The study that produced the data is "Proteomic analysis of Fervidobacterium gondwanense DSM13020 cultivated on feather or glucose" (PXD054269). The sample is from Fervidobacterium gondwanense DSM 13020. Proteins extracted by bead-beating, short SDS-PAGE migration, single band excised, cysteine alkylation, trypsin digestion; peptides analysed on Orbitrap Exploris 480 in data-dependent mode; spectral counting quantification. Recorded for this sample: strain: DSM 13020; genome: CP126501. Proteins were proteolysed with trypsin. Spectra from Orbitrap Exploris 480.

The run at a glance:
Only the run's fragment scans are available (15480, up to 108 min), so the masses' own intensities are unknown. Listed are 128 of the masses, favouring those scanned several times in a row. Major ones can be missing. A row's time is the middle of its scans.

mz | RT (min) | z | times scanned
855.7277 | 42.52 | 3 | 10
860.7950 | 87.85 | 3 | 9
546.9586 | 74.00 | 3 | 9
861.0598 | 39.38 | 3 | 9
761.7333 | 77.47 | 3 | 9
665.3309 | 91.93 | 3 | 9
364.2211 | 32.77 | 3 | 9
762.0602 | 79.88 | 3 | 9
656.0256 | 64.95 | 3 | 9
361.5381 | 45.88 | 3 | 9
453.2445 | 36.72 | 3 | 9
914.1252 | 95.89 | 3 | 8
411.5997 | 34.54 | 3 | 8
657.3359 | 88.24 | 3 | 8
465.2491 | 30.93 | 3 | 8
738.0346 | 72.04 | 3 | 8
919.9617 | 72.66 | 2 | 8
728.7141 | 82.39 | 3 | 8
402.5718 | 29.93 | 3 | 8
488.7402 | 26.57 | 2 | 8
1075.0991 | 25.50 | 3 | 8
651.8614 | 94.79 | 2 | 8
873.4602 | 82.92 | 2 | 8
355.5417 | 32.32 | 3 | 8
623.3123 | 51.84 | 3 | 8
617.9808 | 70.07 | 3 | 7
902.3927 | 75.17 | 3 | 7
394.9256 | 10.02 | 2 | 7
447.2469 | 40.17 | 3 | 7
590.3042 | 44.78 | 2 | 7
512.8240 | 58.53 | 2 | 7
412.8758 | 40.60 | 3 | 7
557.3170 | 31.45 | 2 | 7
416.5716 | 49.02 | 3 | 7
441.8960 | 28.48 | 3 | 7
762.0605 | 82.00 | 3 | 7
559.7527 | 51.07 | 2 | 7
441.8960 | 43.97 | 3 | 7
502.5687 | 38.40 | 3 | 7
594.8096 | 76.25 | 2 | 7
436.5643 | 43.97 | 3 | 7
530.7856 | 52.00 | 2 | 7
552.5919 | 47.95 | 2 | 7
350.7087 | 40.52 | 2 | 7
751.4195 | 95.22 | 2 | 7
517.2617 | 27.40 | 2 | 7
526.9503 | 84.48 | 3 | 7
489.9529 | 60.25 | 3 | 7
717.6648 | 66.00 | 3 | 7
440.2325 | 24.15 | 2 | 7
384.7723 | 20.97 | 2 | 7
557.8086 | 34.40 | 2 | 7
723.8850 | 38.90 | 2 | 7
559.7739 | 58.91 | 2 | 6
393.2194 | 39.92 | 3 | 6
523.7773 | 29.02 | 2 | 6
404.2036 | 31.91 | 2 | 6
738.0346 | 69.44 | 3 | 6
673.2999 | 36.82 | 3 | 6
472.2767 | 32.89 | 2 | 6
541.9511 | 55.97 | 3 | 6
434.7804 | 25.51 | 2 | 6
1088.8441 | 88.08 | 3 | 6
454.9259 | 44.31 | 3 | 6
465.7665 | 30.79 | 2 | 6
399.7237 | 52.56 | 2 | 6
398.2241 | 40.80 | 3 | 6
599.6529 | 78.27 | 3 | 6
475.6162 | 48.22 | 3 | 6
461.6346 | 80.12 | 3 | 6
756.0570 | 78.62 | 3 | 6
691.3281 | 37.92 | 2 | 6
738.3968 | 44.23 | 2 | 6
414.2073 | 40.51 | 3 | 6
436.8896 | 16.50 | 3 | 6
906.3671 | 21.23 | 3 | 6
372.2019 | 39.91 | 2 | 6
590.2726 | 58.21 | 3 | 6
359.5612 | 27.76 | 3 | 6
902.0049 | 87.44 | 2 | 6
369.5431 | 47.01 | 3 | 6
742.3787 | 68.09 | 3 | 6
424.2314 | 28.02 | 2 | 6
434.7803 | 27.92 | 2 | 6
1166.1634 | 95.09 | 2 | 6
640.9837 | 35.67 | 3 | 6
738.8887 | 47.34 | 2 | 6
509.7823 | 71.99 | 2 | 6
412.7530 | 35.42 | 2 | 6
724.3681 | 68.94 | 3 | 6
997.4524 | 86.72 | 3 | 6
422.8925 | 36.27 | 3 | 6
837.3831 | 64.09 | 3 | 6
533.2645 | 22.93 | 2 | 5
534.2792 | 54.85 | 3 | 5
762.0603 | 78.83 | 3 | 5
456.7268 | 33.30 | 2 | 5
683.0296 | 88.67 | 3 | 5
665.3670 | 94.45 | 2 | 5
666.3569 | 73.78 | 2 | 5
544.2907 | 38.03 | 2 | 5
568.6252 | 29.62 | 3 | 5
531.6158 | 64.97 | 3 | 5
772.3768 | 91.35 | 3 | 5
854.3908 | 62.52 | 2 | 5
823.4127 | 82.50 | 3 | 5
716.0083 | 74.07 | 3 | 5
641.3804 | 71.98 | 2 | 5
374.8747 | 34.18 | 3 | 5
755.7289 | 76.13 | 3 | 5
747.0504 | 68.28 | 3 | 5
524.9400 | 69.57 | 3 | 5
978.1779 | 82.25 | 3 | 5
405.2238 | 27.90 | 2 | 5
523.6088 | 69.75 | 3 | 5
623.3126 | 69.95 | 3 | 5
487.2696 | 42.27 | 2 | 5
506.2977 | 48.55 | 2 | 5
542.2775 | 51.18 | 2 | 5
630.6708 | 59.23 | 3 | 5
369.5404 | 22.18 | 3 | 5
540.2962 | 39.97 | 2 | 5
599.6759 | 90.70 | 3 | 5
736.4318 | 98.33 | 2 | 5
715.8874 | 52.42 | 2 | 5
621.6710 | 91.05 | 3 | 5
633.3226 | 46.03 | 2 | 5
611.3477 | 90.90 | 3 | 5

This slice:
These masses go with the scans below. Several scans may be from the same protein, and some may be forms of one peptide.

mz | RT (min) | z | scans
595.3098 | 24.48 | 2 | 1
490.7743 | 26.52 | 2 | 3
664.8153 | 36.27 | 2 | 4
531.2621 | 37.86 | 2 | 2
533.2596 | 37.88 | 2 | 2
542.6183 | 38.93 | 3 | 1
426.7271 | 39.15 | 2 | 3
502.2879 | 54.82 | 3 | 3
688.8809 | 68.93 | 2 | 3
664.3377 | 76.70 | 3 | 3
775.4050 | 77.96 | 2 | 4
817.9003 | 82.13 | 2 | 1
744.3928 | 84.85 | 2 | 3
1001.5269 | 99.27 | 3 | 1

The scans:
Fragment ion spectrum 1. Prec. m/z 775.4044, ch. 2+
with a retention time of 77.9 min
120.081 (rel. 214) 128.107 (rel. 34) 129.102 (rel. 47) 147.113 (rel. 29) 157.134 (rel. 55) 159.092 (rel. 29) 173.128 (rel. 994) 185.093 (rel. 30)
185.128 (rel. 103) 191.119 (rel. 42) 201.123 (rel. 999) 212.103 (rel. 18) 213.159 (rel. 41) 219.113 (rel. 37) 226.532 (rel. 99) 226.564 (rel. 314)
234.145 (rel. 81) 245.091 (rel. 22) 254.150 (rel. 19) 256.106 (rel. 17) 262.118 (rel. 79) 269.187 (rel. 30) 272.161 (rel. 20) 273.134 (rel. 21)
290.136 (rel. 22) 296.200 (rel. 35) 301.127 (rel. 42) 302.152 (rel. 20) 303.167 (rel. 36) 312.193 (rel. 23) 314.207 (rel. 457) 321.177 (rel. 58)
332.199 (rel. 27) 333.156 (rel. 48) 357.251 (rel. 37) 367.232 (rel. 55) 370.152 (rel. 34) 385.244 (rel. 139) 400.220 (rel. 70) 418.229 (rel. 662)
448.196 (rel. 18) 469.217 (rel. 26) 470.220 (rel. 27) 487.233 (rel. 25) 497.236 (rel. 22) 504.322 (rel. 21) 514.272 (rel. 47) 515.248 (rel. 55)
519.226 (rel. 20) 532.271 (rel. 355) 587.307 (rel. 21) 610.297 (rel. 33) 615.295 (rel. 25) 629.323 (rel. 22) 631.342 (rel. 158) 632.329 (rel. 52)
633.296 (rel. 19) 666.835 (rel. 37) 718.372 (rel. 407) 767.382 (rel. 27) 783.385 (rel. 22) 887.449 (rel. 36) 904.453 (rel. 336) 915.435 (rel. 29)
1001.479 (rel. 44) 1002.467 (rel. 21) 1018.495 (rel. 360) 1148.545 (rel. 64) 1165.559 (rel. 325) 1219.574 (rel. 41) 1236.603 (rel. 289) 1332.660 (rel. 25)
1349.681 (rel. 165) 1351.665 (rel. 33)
Peaks accounted for: 201.123 = b2 | 173.128 = a2 | 418.229 = y4 | 314.207 = b3 | 718.372 = y7 | 1018.495 = y9 | 532.271 = y5 | 904.453 = y8 | 1165.559 = y10 | 1236.603 = y11 | 120.081 = Imm-F | 1349.681 = y12 | 631.342 = y6 | 385.244 = b4 | 185.128 = int LA | 234.145 = y2 | 262.118 = int FN | 400.220 = y4-H2O | 1148.545 = y10-NH3 | 321.177 = y3 | 367.232 = b4-H2O | 515.248 = y5-NH3 | 157.134 = int LA-CO | 333.156 = int AFN | 129.102 = y1-H2O | 191.119 = int AF-CO | 301.127 = int NW | 1219.574 = y11-NH3 | 213.159 = int VL | 666.835 = y12-NH3²⁺ | 219.113 = int AF | 357.251 = a4 | 303.167 = y3-H2O | 296.200 = b3-H2O | 185.093 = int PS | 159.092 = Imm-W | 147.113 = y1 | 332.199 = int LAF | 1332.660 = y12-NH3 | 487.233 = int NWSV | 629.323 = b6-NH3 | 273.134 = int NW-CO | 448.196 = int FNW | 212.103 = int NP
Peptide: TVLAFNWSVNPSSK, 99%

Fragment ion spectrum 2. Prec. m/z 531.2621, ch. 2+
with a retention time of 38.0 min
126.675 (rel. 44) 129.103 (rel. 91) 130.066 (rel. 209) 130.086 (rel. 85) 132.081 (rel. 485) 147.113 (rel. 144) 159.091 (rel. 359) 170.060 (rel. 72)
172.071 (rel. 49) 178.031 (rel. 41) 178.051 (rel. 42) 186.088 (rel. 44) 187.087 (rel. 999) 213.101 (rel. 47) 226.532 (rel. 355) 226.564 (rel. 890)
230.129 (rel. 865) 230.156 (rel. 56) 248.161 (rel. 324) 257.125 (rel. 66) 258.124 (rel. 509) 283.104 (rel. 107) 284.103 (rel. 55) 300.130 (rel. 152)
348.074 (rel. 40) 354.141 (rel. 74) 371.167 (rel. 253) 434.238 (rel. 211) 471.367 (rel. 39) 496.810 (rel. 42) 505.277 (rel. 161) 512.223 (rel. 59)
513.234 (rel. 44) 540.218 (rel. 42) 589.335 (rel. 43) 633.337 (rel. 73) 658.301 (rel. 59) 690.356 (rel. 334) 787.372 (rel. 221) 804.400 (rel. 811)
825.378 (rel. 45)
Peaks accounted for: 230.129 = a2 | 804.400 = y7 | 258.124 = b2 | 159.091 = Imm-W | 690.356 = y6 | 248.161 = y2 | 371.167 = int NGQA | 787.372 = y7-NH3 | 434.238 = y3 | 505.277 = y4 | 300.130 = int NGQ | 147.113 = y1 | 129.103 = y1-H2O | 130.086 = y1-NH3 | 633.337 = y5 | 257.125 = int GQA | 172.071 = int NG | 186.088 = int GQ | 540.218 = b5-NH3
Peptide: AWNGQAWTK, 99%

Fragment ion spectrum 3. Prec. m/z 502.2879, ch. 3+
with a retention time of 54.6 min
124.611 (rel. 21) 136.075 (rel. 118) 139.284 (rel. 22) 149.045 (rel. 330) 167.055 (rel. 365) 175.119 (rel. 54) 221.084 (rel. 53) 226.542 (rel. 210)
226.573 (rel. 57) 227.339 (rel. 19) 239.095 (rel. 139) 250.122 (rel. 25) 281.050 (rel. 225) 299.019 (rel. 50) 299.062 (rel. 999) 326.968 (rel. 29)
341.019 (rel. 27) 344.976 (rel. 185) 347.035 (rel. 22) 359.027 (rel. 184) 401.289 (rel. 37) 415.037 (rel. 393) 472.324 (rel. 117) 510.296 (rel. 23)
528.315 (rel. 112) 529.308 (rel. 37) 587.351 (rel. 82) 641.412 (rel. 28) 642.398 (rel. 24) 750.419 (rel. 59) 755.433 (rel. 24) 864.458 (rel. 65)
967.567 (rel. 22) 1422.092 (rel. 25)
Peaks accounted for: 136.075 = Imm-Y | 472.324 = y4 | 528.315 = b6 | 587.351 = y5 | 864.458 = y7 | 750.419 = y6 | 175.119 = y1 | 401.289 = y3
Peptide: KAVASAINYDALIR, 99%

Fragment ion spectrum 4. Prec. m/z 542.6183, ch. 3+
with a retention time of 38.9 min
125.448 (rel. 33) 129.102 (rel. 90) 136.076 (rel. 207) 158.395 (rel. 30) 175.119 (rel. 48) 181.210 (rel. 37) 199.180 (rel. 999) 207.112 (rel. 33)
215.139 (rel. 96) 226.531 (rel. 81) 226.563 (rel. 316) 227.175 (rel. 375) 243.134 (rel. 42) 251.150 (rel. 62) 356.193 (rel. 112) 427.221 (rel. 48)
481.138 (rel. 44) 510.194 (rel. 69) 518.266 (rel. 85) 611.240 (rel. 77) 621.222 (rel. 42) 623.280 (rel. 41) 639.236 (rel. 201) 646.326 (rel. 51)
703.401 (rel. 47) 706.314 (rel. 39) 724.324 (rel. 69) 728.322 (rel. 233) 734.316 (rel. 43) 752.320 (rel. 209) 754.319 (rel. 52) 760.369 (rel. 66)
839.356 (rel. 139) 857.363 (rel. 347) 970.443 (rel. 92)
Peaks accounted for: 136.076 = Imm-Y | 518.266 = y5 | 760.369 = y7 | 646.326 = y6 | 175.119 = y1
Peptide: GIKFSVAYNQGNTAR, 90%

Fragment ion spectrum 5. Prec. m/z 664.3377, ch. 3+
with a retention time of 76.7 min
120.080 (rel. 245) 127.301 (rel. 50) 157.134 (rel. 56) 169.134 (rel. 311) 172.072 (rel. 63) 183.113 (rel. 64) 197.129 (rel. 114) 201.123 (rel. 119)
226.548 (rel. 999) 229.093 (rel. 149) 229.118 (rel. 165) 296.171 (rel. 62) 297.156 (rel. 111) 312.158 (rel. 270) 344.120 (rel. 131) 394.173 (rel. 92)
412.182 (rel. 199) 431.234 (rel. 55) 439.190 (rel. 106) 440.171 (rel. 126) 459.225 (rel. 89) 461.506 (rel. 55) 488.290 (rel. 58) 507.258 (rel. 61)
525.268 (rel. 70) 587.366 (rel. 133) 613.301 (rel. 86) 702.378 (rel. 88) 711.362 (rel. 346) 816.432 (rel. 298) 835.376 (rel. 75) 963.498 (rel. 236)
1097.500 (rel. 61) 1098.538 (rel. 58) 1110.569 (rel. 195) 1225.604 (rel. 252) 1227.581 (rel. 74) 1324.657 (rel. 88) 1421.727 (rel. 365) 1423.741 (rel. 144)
Peaks accounted for: 1421.727 = y12 | 711.362 = y12²⁺ | 169.134 = int PV-CO | 816.432 = y7 | 312.158 = int PVD | 1225.604 = y10 | 120.080 = Imm-F | 963.498 = y8 | 1110.569 = y9 | 229.118 = b2 | 229.093 = int GNG | 587.366 = y5 | 344.120 = int DGNG | 440.171 = b5-NH3 | 201.123 = a2 | 197.129 = int PV | 439.190 = b5-H2O | 459.225 = int PVDF | 702.378 = y6 | 1324.657 = y11 | 613.301 = y10²⁺ | 172.072 = int GN | 488.290 = y4
Peptide: LDGNGIPVDFFNDVNARK, 99%

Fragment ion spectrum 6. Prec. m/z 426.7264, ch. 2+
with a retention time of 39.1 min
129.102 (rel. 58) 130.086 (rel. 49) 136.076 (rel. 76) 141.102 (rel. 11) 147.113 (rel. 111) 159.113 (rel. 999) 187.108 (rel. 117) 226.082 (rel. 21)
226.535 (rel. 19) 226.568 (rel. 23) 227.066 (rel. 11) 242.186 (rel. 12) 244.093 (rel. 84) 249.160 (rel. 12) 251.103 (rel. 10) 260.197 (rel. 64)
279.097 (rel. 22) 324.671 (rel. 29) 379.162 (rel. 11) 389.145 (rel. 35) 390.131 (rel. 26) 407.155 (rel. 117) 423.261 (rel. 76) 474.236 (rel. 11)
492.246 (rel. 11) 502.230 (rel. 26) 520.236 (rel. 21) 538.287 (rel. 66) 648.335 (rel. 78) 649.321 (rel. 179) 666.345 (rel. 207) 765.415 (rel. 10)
Peaks accounted for: 159.113 = a2 | 666.345 = y5 | 649.321 = y5-NH3 | 187.108 = b2 | 407.155 = int QDY | 147.113 = y1 | 244.093 = int QD | 648.335 = y5-H2O | 136.076 = Imm-Y | 423.261 = y3 | 538.287 = y4 | 260.197 = y2 | 129.102 = y1-H2O | 130.086 = y1-NH3 | 324.671 = y5-H2O²⁺ | 279.097 = int DY | 520.236 = int QDYL | 242.186 = y2-H2O | 765.415 = y6 | 251.103 = int DY-CO
Peptide: SVQDYLK, 99%

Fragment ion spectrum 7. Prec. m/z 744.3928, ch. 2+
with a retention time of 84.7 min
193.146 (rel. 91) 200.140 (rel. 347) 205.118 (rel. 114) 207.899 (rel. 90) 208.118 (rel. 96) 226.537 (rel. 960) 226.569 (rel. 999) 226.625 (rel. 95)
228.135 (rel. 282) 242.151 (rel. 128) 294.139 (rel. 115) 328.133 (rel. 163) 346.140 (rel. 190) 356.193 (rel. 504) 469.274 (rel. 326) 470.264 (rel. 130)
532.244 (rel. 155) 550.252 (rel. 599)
Peaks accounted for: 550.252 = y5 | 356.193 = b3 | 200.140 = a2 | 469.274 = b4 | 228.135 = b2 | 532.244 = y5-H2O | 470.264 = int IIEN | 242.151 = int IQ | 205.118 = y2
Peptide: NIQIIENIPTM[+15.9949]SV, 90%

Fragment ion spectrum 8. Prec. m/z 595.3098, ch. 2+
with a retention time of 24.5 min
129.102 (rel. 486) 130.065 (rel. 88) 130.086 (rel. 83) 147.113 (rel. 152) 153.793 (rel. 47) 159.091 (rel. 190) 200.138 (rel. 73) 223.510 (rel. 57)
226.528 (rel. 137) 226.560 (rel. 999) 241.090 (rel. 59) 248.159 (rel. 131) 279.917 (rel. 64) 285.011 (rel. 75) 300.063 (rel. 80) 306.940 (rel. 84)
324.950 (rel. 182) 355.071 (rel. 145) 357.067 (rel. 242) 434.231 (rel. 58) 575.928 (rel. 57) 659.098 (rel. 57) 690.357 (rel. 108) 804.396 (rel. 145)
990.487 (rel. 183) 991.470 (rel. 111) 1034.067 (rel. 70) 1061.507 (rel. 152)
Against scan 2, this peptide measures about 128.10 Da heavier. Shared peaks include scan 2's y1, y2, y6 and y7.
Peaks accounted for: 129.102 = y1-H2O | 159.091 = Imm-W | 990.487 = y8 | 1061.507 = y9 | 147.113 = y1 | 804.396 = y7 | 248.159 = y2 | 690.357 = y6 | 130.086 = y1-NH3 | 200.138 = b2
Peptide: KAWNGQAWTK, 99%

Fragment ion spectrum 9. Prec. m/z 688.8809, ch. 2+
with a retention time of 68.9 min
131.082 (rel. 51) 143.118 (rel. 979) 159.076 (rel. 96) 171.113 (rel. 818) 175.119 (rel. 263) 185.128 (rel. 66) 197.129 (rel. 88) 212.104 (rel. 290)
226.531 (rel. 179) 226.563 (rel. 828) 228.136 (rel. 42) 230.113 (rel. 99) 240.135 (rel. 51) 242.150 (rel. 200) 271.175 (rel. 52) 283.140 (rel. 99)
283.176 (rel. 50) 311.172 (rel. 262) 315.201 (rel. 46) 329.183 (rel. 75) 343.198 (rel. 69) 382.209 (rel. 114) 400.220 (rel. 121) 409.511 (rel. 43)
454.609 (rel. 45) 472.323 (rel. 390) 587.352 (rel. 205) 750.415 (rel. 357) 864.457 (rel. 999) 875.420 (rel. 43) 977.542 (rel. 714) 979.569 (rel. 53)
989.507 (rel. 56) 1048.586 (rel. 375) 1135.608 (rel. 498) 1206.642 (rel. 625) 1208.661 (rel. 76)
Compared with scan 3, this peptide measures about 128.09 Da lighter. The peaks in common include scan 3's y1, y4, y5, y6 and y7. Moved by the same mass: scan 3's b6 to 400.220 (b5 here).
Peaks accounted for: 864.457 = y7 | 143.118 = a2 | 171.113 = b2 | 977.542 = y8 | 1206.642 = y11 | 1135.608 = y10 | 472.323 = y4 | 1048.586 = y9 | 750.415 = y6 | 212.104 = int ASA-H2O | 175.119 = y1 | 311.172 = b4-H2O | 587.352 = y5 | 242.150 = b3 | 400.220 = b5 | 382.209 = b5-H2O | 230.113 = int ASA | 159.076 = int AS | 329.183 = b4 | 343.198 = int ASAI | 185.128 = int AI | 271.175 = y2-NH3 | 131.082 = int AS-CO | 228.136 = int IN
Peptide: AVASAINYDALIR, 99%

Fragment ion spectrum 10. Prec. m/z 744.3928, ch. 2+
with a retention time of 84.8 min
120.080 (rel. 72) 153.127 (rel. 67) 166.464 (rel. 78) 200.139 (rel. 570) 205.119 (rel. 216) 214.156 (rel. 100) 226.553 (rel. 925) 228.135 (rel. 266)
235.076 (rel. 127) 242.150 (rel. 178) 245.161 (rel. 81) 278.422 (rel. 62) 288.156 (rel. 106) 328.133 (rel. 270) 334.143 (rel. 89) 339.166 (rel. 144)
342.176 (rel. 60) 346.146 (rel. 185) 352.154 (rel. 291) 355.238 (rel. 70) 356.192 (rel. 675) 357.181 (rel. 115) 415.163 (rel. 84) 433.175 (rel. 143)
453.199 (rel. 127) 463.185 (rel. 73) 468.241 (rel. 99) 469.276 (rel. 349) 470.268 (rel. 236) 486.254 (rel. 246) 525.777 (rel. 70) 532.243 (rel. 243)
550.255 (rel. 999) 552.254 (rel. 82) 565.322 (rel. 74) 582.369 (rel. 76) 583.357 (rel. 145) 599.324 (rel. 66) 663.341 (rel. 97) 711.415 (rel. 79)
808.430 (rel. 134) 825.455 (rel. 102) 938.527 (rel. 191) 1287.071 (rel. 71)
The same precursor as scan 7 and at about the same time. Shared peaks include that scan's b2, b3, b4, y2 and y5.
Peaks accounted for: 550.255 = y5 | 356.192 = b3 | 200.139 = a2 | 469.276 = b4 | 352.154 = y3 | 328.133 = int PTM[+15.9949]-H2O | 228.135 = b2 | 486.254 = y5-CH4SO | 532.243 = y5-H2O | 205.119 = y2 | 938.527 = b8 | 346.146 = int PTM[+15.9949] | 242.150 = int IQ | 339.166 = b3-NH3 | 433.175 = int PTM[+15.9949]S | 808.430 = b7-NH3 | 453.199 = y4 | 235.076 = int M[+15.9949]S | 288.156 = y3-CH4SO | 825.455 = b7 | 214.156 = int IQ-CO | 663.341 = y6 | 334.143 = y3-H2O | 711.415 = b6 | 582.369 = b5
Peptide: NIQIIENIPTM[+15.9949]SV, 99%

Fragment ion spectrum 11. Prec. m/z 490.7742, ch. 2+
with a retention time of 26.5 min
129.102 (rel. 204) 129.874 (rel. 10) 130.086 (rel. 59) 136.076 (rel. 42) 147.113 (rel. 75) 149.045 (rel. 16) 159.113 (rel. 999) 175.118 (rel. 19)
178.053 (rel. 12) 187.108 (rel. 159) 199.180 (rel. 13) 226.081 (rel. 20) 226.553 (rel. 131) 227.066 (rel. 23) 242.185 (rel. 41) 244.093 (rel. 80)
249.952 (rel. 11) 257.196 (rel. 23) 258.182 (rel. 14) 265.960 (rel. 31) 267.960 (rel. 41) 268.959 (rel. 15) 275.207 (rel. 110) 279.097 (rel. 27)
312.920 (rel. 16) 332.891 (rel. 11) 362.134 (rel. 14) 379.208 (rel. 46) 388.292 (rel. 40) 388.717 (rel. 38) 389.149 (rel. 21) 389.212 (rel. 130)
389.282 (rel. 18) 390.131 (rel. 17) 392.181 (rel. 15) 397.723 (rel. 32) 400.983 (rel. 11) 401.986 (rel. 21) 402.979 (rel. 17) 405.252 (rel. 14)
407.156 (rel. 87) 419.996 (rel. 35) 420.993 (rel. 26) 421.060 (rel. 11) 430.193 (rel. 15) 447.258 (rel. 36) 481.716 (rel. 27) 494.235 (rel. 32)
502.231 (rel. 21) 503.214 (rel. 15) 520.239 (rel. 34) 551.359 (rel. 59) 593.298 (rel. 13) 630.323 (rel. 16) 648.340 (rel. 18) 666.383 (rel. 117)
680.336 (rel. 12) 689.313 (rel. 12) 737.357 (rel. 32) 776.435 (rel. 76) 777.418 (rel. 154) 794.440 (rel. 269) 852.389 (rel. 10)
Relative to scan 6, the neutral mass is about 128.10 Da heavier. Shared peaks include scan 6's b2 and y1. Shifted by that mass: scan 6's y2 to 388.292 (y3 here), y3 to 551.359 (y4 here), y4 to 666.383 (y5 here), y5 to 794.440 (y6 here).
Peaks accounted for: 159.113 = a2 | 794.440 = y6 | 129.102 = y1-H2O | 187.108 = b2 | 777.418 = y6-NH3 | 389.212 = y6-NH3²⁺ | 666.383 = y5 | 275.207 = y2 | 407.156 = int QDY | 244.093 = int QD | 776.435 = y6-H2O | 147.113 = y1 | 130.086 = y1-NH3 | 551.359 = y4 | 136.076 = Imm-Y | 242.185 = int LK | 388.292 = y3 | 388.717 = y6-H2O²⁺ | 447.258 = y7²⁺ | 520.239 = int QDYL | 397.723 = y6²⁺ | 279.097 = int DY | 257.196 = y2-H2O | 430.193 = b4 | 392.181 = int DYL | 405.252 = int YLK | 258.182 = y2-NH3 | 689.313 = b6-NH3
Peptide: SVQDYLKK, 99%

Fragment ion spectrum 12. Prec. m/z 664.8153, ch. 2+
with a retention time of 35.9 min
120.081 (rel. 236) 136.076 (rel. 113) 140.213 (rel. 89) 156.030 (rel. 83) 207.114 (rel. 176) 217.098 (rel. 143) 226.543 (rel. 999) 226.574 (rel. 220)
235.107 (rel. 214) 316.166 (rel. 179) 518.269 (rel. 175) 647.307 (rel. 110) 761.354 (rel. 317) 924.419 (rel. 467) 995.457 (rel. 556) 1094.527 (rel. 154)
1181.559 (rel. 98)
Peaks accounted for: 995.457 = y9 | 924.419 = y8 | 761.354 = y7 | 120.081 = Imm-F | 235.107 = b2 | 316.166 = b3-H2O | 207.114 = a2 | 518.269 = y5 | 1094.527 = y10 | 217.098 = b2-H2O | 136.076 = Imm-Y | 647.307 = y6 | 1181.559 = y11
Peptide: FSVAYNQ[+0.9840]GNTAR, 95%

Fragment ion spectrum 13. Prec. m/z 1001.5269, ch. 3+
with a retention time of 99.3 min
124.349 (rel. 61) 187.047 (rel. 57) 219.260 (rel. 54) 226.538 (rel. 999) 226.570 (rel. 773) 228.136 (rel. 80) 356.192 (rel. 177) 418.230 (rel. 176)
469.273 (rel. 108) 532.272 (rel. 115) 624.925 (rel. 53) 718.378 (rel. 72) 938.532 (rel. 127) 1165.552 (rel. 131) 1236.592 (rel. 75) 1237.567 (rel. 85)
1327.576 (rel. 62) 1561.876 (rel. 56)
Compared with scan 1, this peptide measures about 1452.76 Da heavier. Shared peaks include that scan's y4, y5, y7, y10 and y11.
Peaks accounted for: 356.192 = b3 | 418.230 = y4 | 1165.552 = y10 | 938.532 = b8 | 532.272 = y5 | 469.273 = b4 | 228.136 = b2 | 1236.592 = y11 | 718.378 = y7
Peptide: NIQIIENIPTMSVTVLAFNWSVNPSSK, 90%

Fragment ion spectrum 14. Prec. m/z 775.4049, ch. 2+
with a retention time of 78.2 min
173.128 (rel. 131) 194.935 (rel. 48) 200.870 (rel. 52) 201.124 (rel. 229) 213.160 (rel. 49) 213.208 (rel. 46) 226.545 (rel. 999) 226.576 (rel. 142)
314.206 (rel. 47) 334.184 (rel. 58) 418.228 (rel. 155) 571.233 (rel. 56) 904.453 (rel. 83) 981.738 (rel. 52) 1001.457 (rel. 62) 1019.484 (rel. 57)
The same precursor as scan 1 and at about the same time. Recurring here: scan 1's b2, b3, y4 and y8.
Peaks accounted for: 201.124 = b2 | 418.228 = y4 | 173.128 = a2 | 904.453 = y8 | 1001.457 = y9-NH3 | 314.206 = b3
Peptide: TVLAFNWSVNPSSK, 90%

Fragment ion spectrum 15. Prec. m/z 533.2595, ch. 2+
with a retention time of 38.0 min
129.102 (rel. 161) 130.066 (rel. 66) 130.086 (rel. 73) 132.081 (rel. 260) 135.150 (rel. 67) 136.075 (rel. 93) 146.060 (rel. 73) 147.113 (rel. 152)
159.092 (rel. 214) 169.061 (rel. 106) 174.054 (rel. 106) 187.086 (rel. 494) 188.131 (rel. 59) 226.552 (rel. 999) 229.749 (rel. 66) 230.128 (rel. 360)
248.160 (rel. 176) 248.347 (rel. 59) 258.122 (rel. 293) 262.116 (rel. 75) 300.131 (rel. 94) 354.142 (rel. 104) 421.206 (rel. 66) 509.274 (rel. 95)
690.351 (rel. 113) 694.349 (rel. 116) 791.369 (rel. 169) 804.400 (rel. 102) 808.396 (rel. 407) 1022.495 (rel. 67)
Relative to scan 2, this peptide measures about 3.99 Da heavier. Recurring here: that scan's b2, y1 and y2. Shifted by that mass: that scan's y4 to 509.274, y6 to 694.349, y7 to 808.396.
Peaks accounted for: 808.396 = y7 | 230.128 = a2 | 258.122 = b2 | 159.092 = Imm-W | 248.160 = y2 | 791.369 = y7-NH3 | 129.102 = y1-H2O | 147.113 = y1 | 694.349 = y6 | 509.274 = y4 | 300.131 = int NGQ | 262.116 = int AW[+3.9949] | 130.086 = y1-NH3 | 421.206 = y3-NH3
Peptide: AWNGQAW[+3.9949]TK, 90%

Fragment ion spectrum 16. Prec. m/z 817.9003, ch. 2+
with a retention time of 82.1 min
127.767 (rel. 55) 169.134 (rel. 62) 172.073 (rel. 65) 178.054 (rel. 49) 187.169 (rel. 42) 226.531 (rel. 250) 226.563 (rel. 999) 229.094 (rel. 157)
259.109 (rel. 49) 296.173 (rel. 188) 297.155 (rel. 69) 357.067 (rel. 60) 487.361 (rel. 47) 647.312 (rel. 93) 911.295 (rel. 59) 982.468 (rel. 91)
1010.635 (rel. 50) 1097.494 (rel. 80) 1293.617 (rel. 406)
Peaks accounted for: 1293.617 = y11 | 229.094 = b3 | 647.312 = y11²⁺ | 982.468 = y8 | 1097.494 = y9 | 172.073 = b2
Peptide: GNGIPVDFFNDVNAR, 90%

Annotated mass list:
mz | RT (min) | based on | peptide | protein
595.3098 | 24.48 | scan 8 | KAWNGQAWTK | Peptide/nickel transport system substrate-binding protein (A0A1M7SBG3)
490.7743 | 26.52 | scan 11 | SVQDYLKK | Peptide/nickel transport system substrate-binding protein (A0A1M7SBG3)
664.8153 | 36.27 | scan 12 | FSVAYNQ[+0.9840]GNTAR | Peptide/nickel transport system substrate-binding protein (A0A1M7SBG3)
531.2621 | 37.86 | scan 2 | AWNGQAWTK | Peptide/nickel transport system substrate-binding protein (A0A1M7SBG3)
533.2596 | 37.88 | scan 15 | AWNGQAW[+3.9949]TK | Peptide/nickel transport system substrate-binding protein (A0A1M7SBG3)
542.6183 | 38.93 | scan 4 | GIKFSVAYNQGNTAR | Peptide/nickel transport system substrate-binding protein (A0A1M7SBG3)
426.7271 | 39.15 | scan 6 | SVQDYLK | Peptide/nickel transport system substrate-binding protein (A0A1M7SBG3)
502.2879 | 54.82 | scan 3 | KAVASAINYDALIR | Peptide/nickel transport system substrate-binding protein (A0A1M7SBG3)
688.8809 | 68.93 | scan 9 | AVASAINYDALIR | Peptide/nickel transport system substrate-binding protein (A0A1M7SBG3)
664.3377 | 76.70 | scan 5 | LDGNGIPVDFFNDVNARK | Peptide/nickel transport system substrate-binding protein (A0A1M7SBG3)
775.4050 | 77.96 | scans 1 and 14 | TVLAFNWSVNPSSK | Peptide/nickel transport system substrate-binding protein (A0A1M7SBG3)
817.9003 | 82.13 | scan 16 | GNGIPVDFFNDVNAR | Peptide/nickel transport system substrate-binding protein (A0A1M7SBG3)
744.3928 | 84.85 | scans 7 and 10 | NIQIIENIPTM[+15.9949]SV | Peptide/nickel transport system substrate-binding protein (A0A1M7SBG3)
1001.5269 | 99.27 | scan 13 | NIQIIENIPTMSVTVLAFNWSVNPSSK | Peptide/nickel transport system substrate-binding protein (A0A1M7SBG3)

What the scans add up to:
- Scans 1, 2, 3, 4, 5, 6, 7, 8, 9, 10, 11, 12, 13, 14, 15 and 16: 13 peptides of Peptide/nickel transport system substrate-binding protein (SAMN02745226_00706, A0A1M7SBG3). These scans cover residues 326-352, 359-389 and 423-454 of its 616 residues.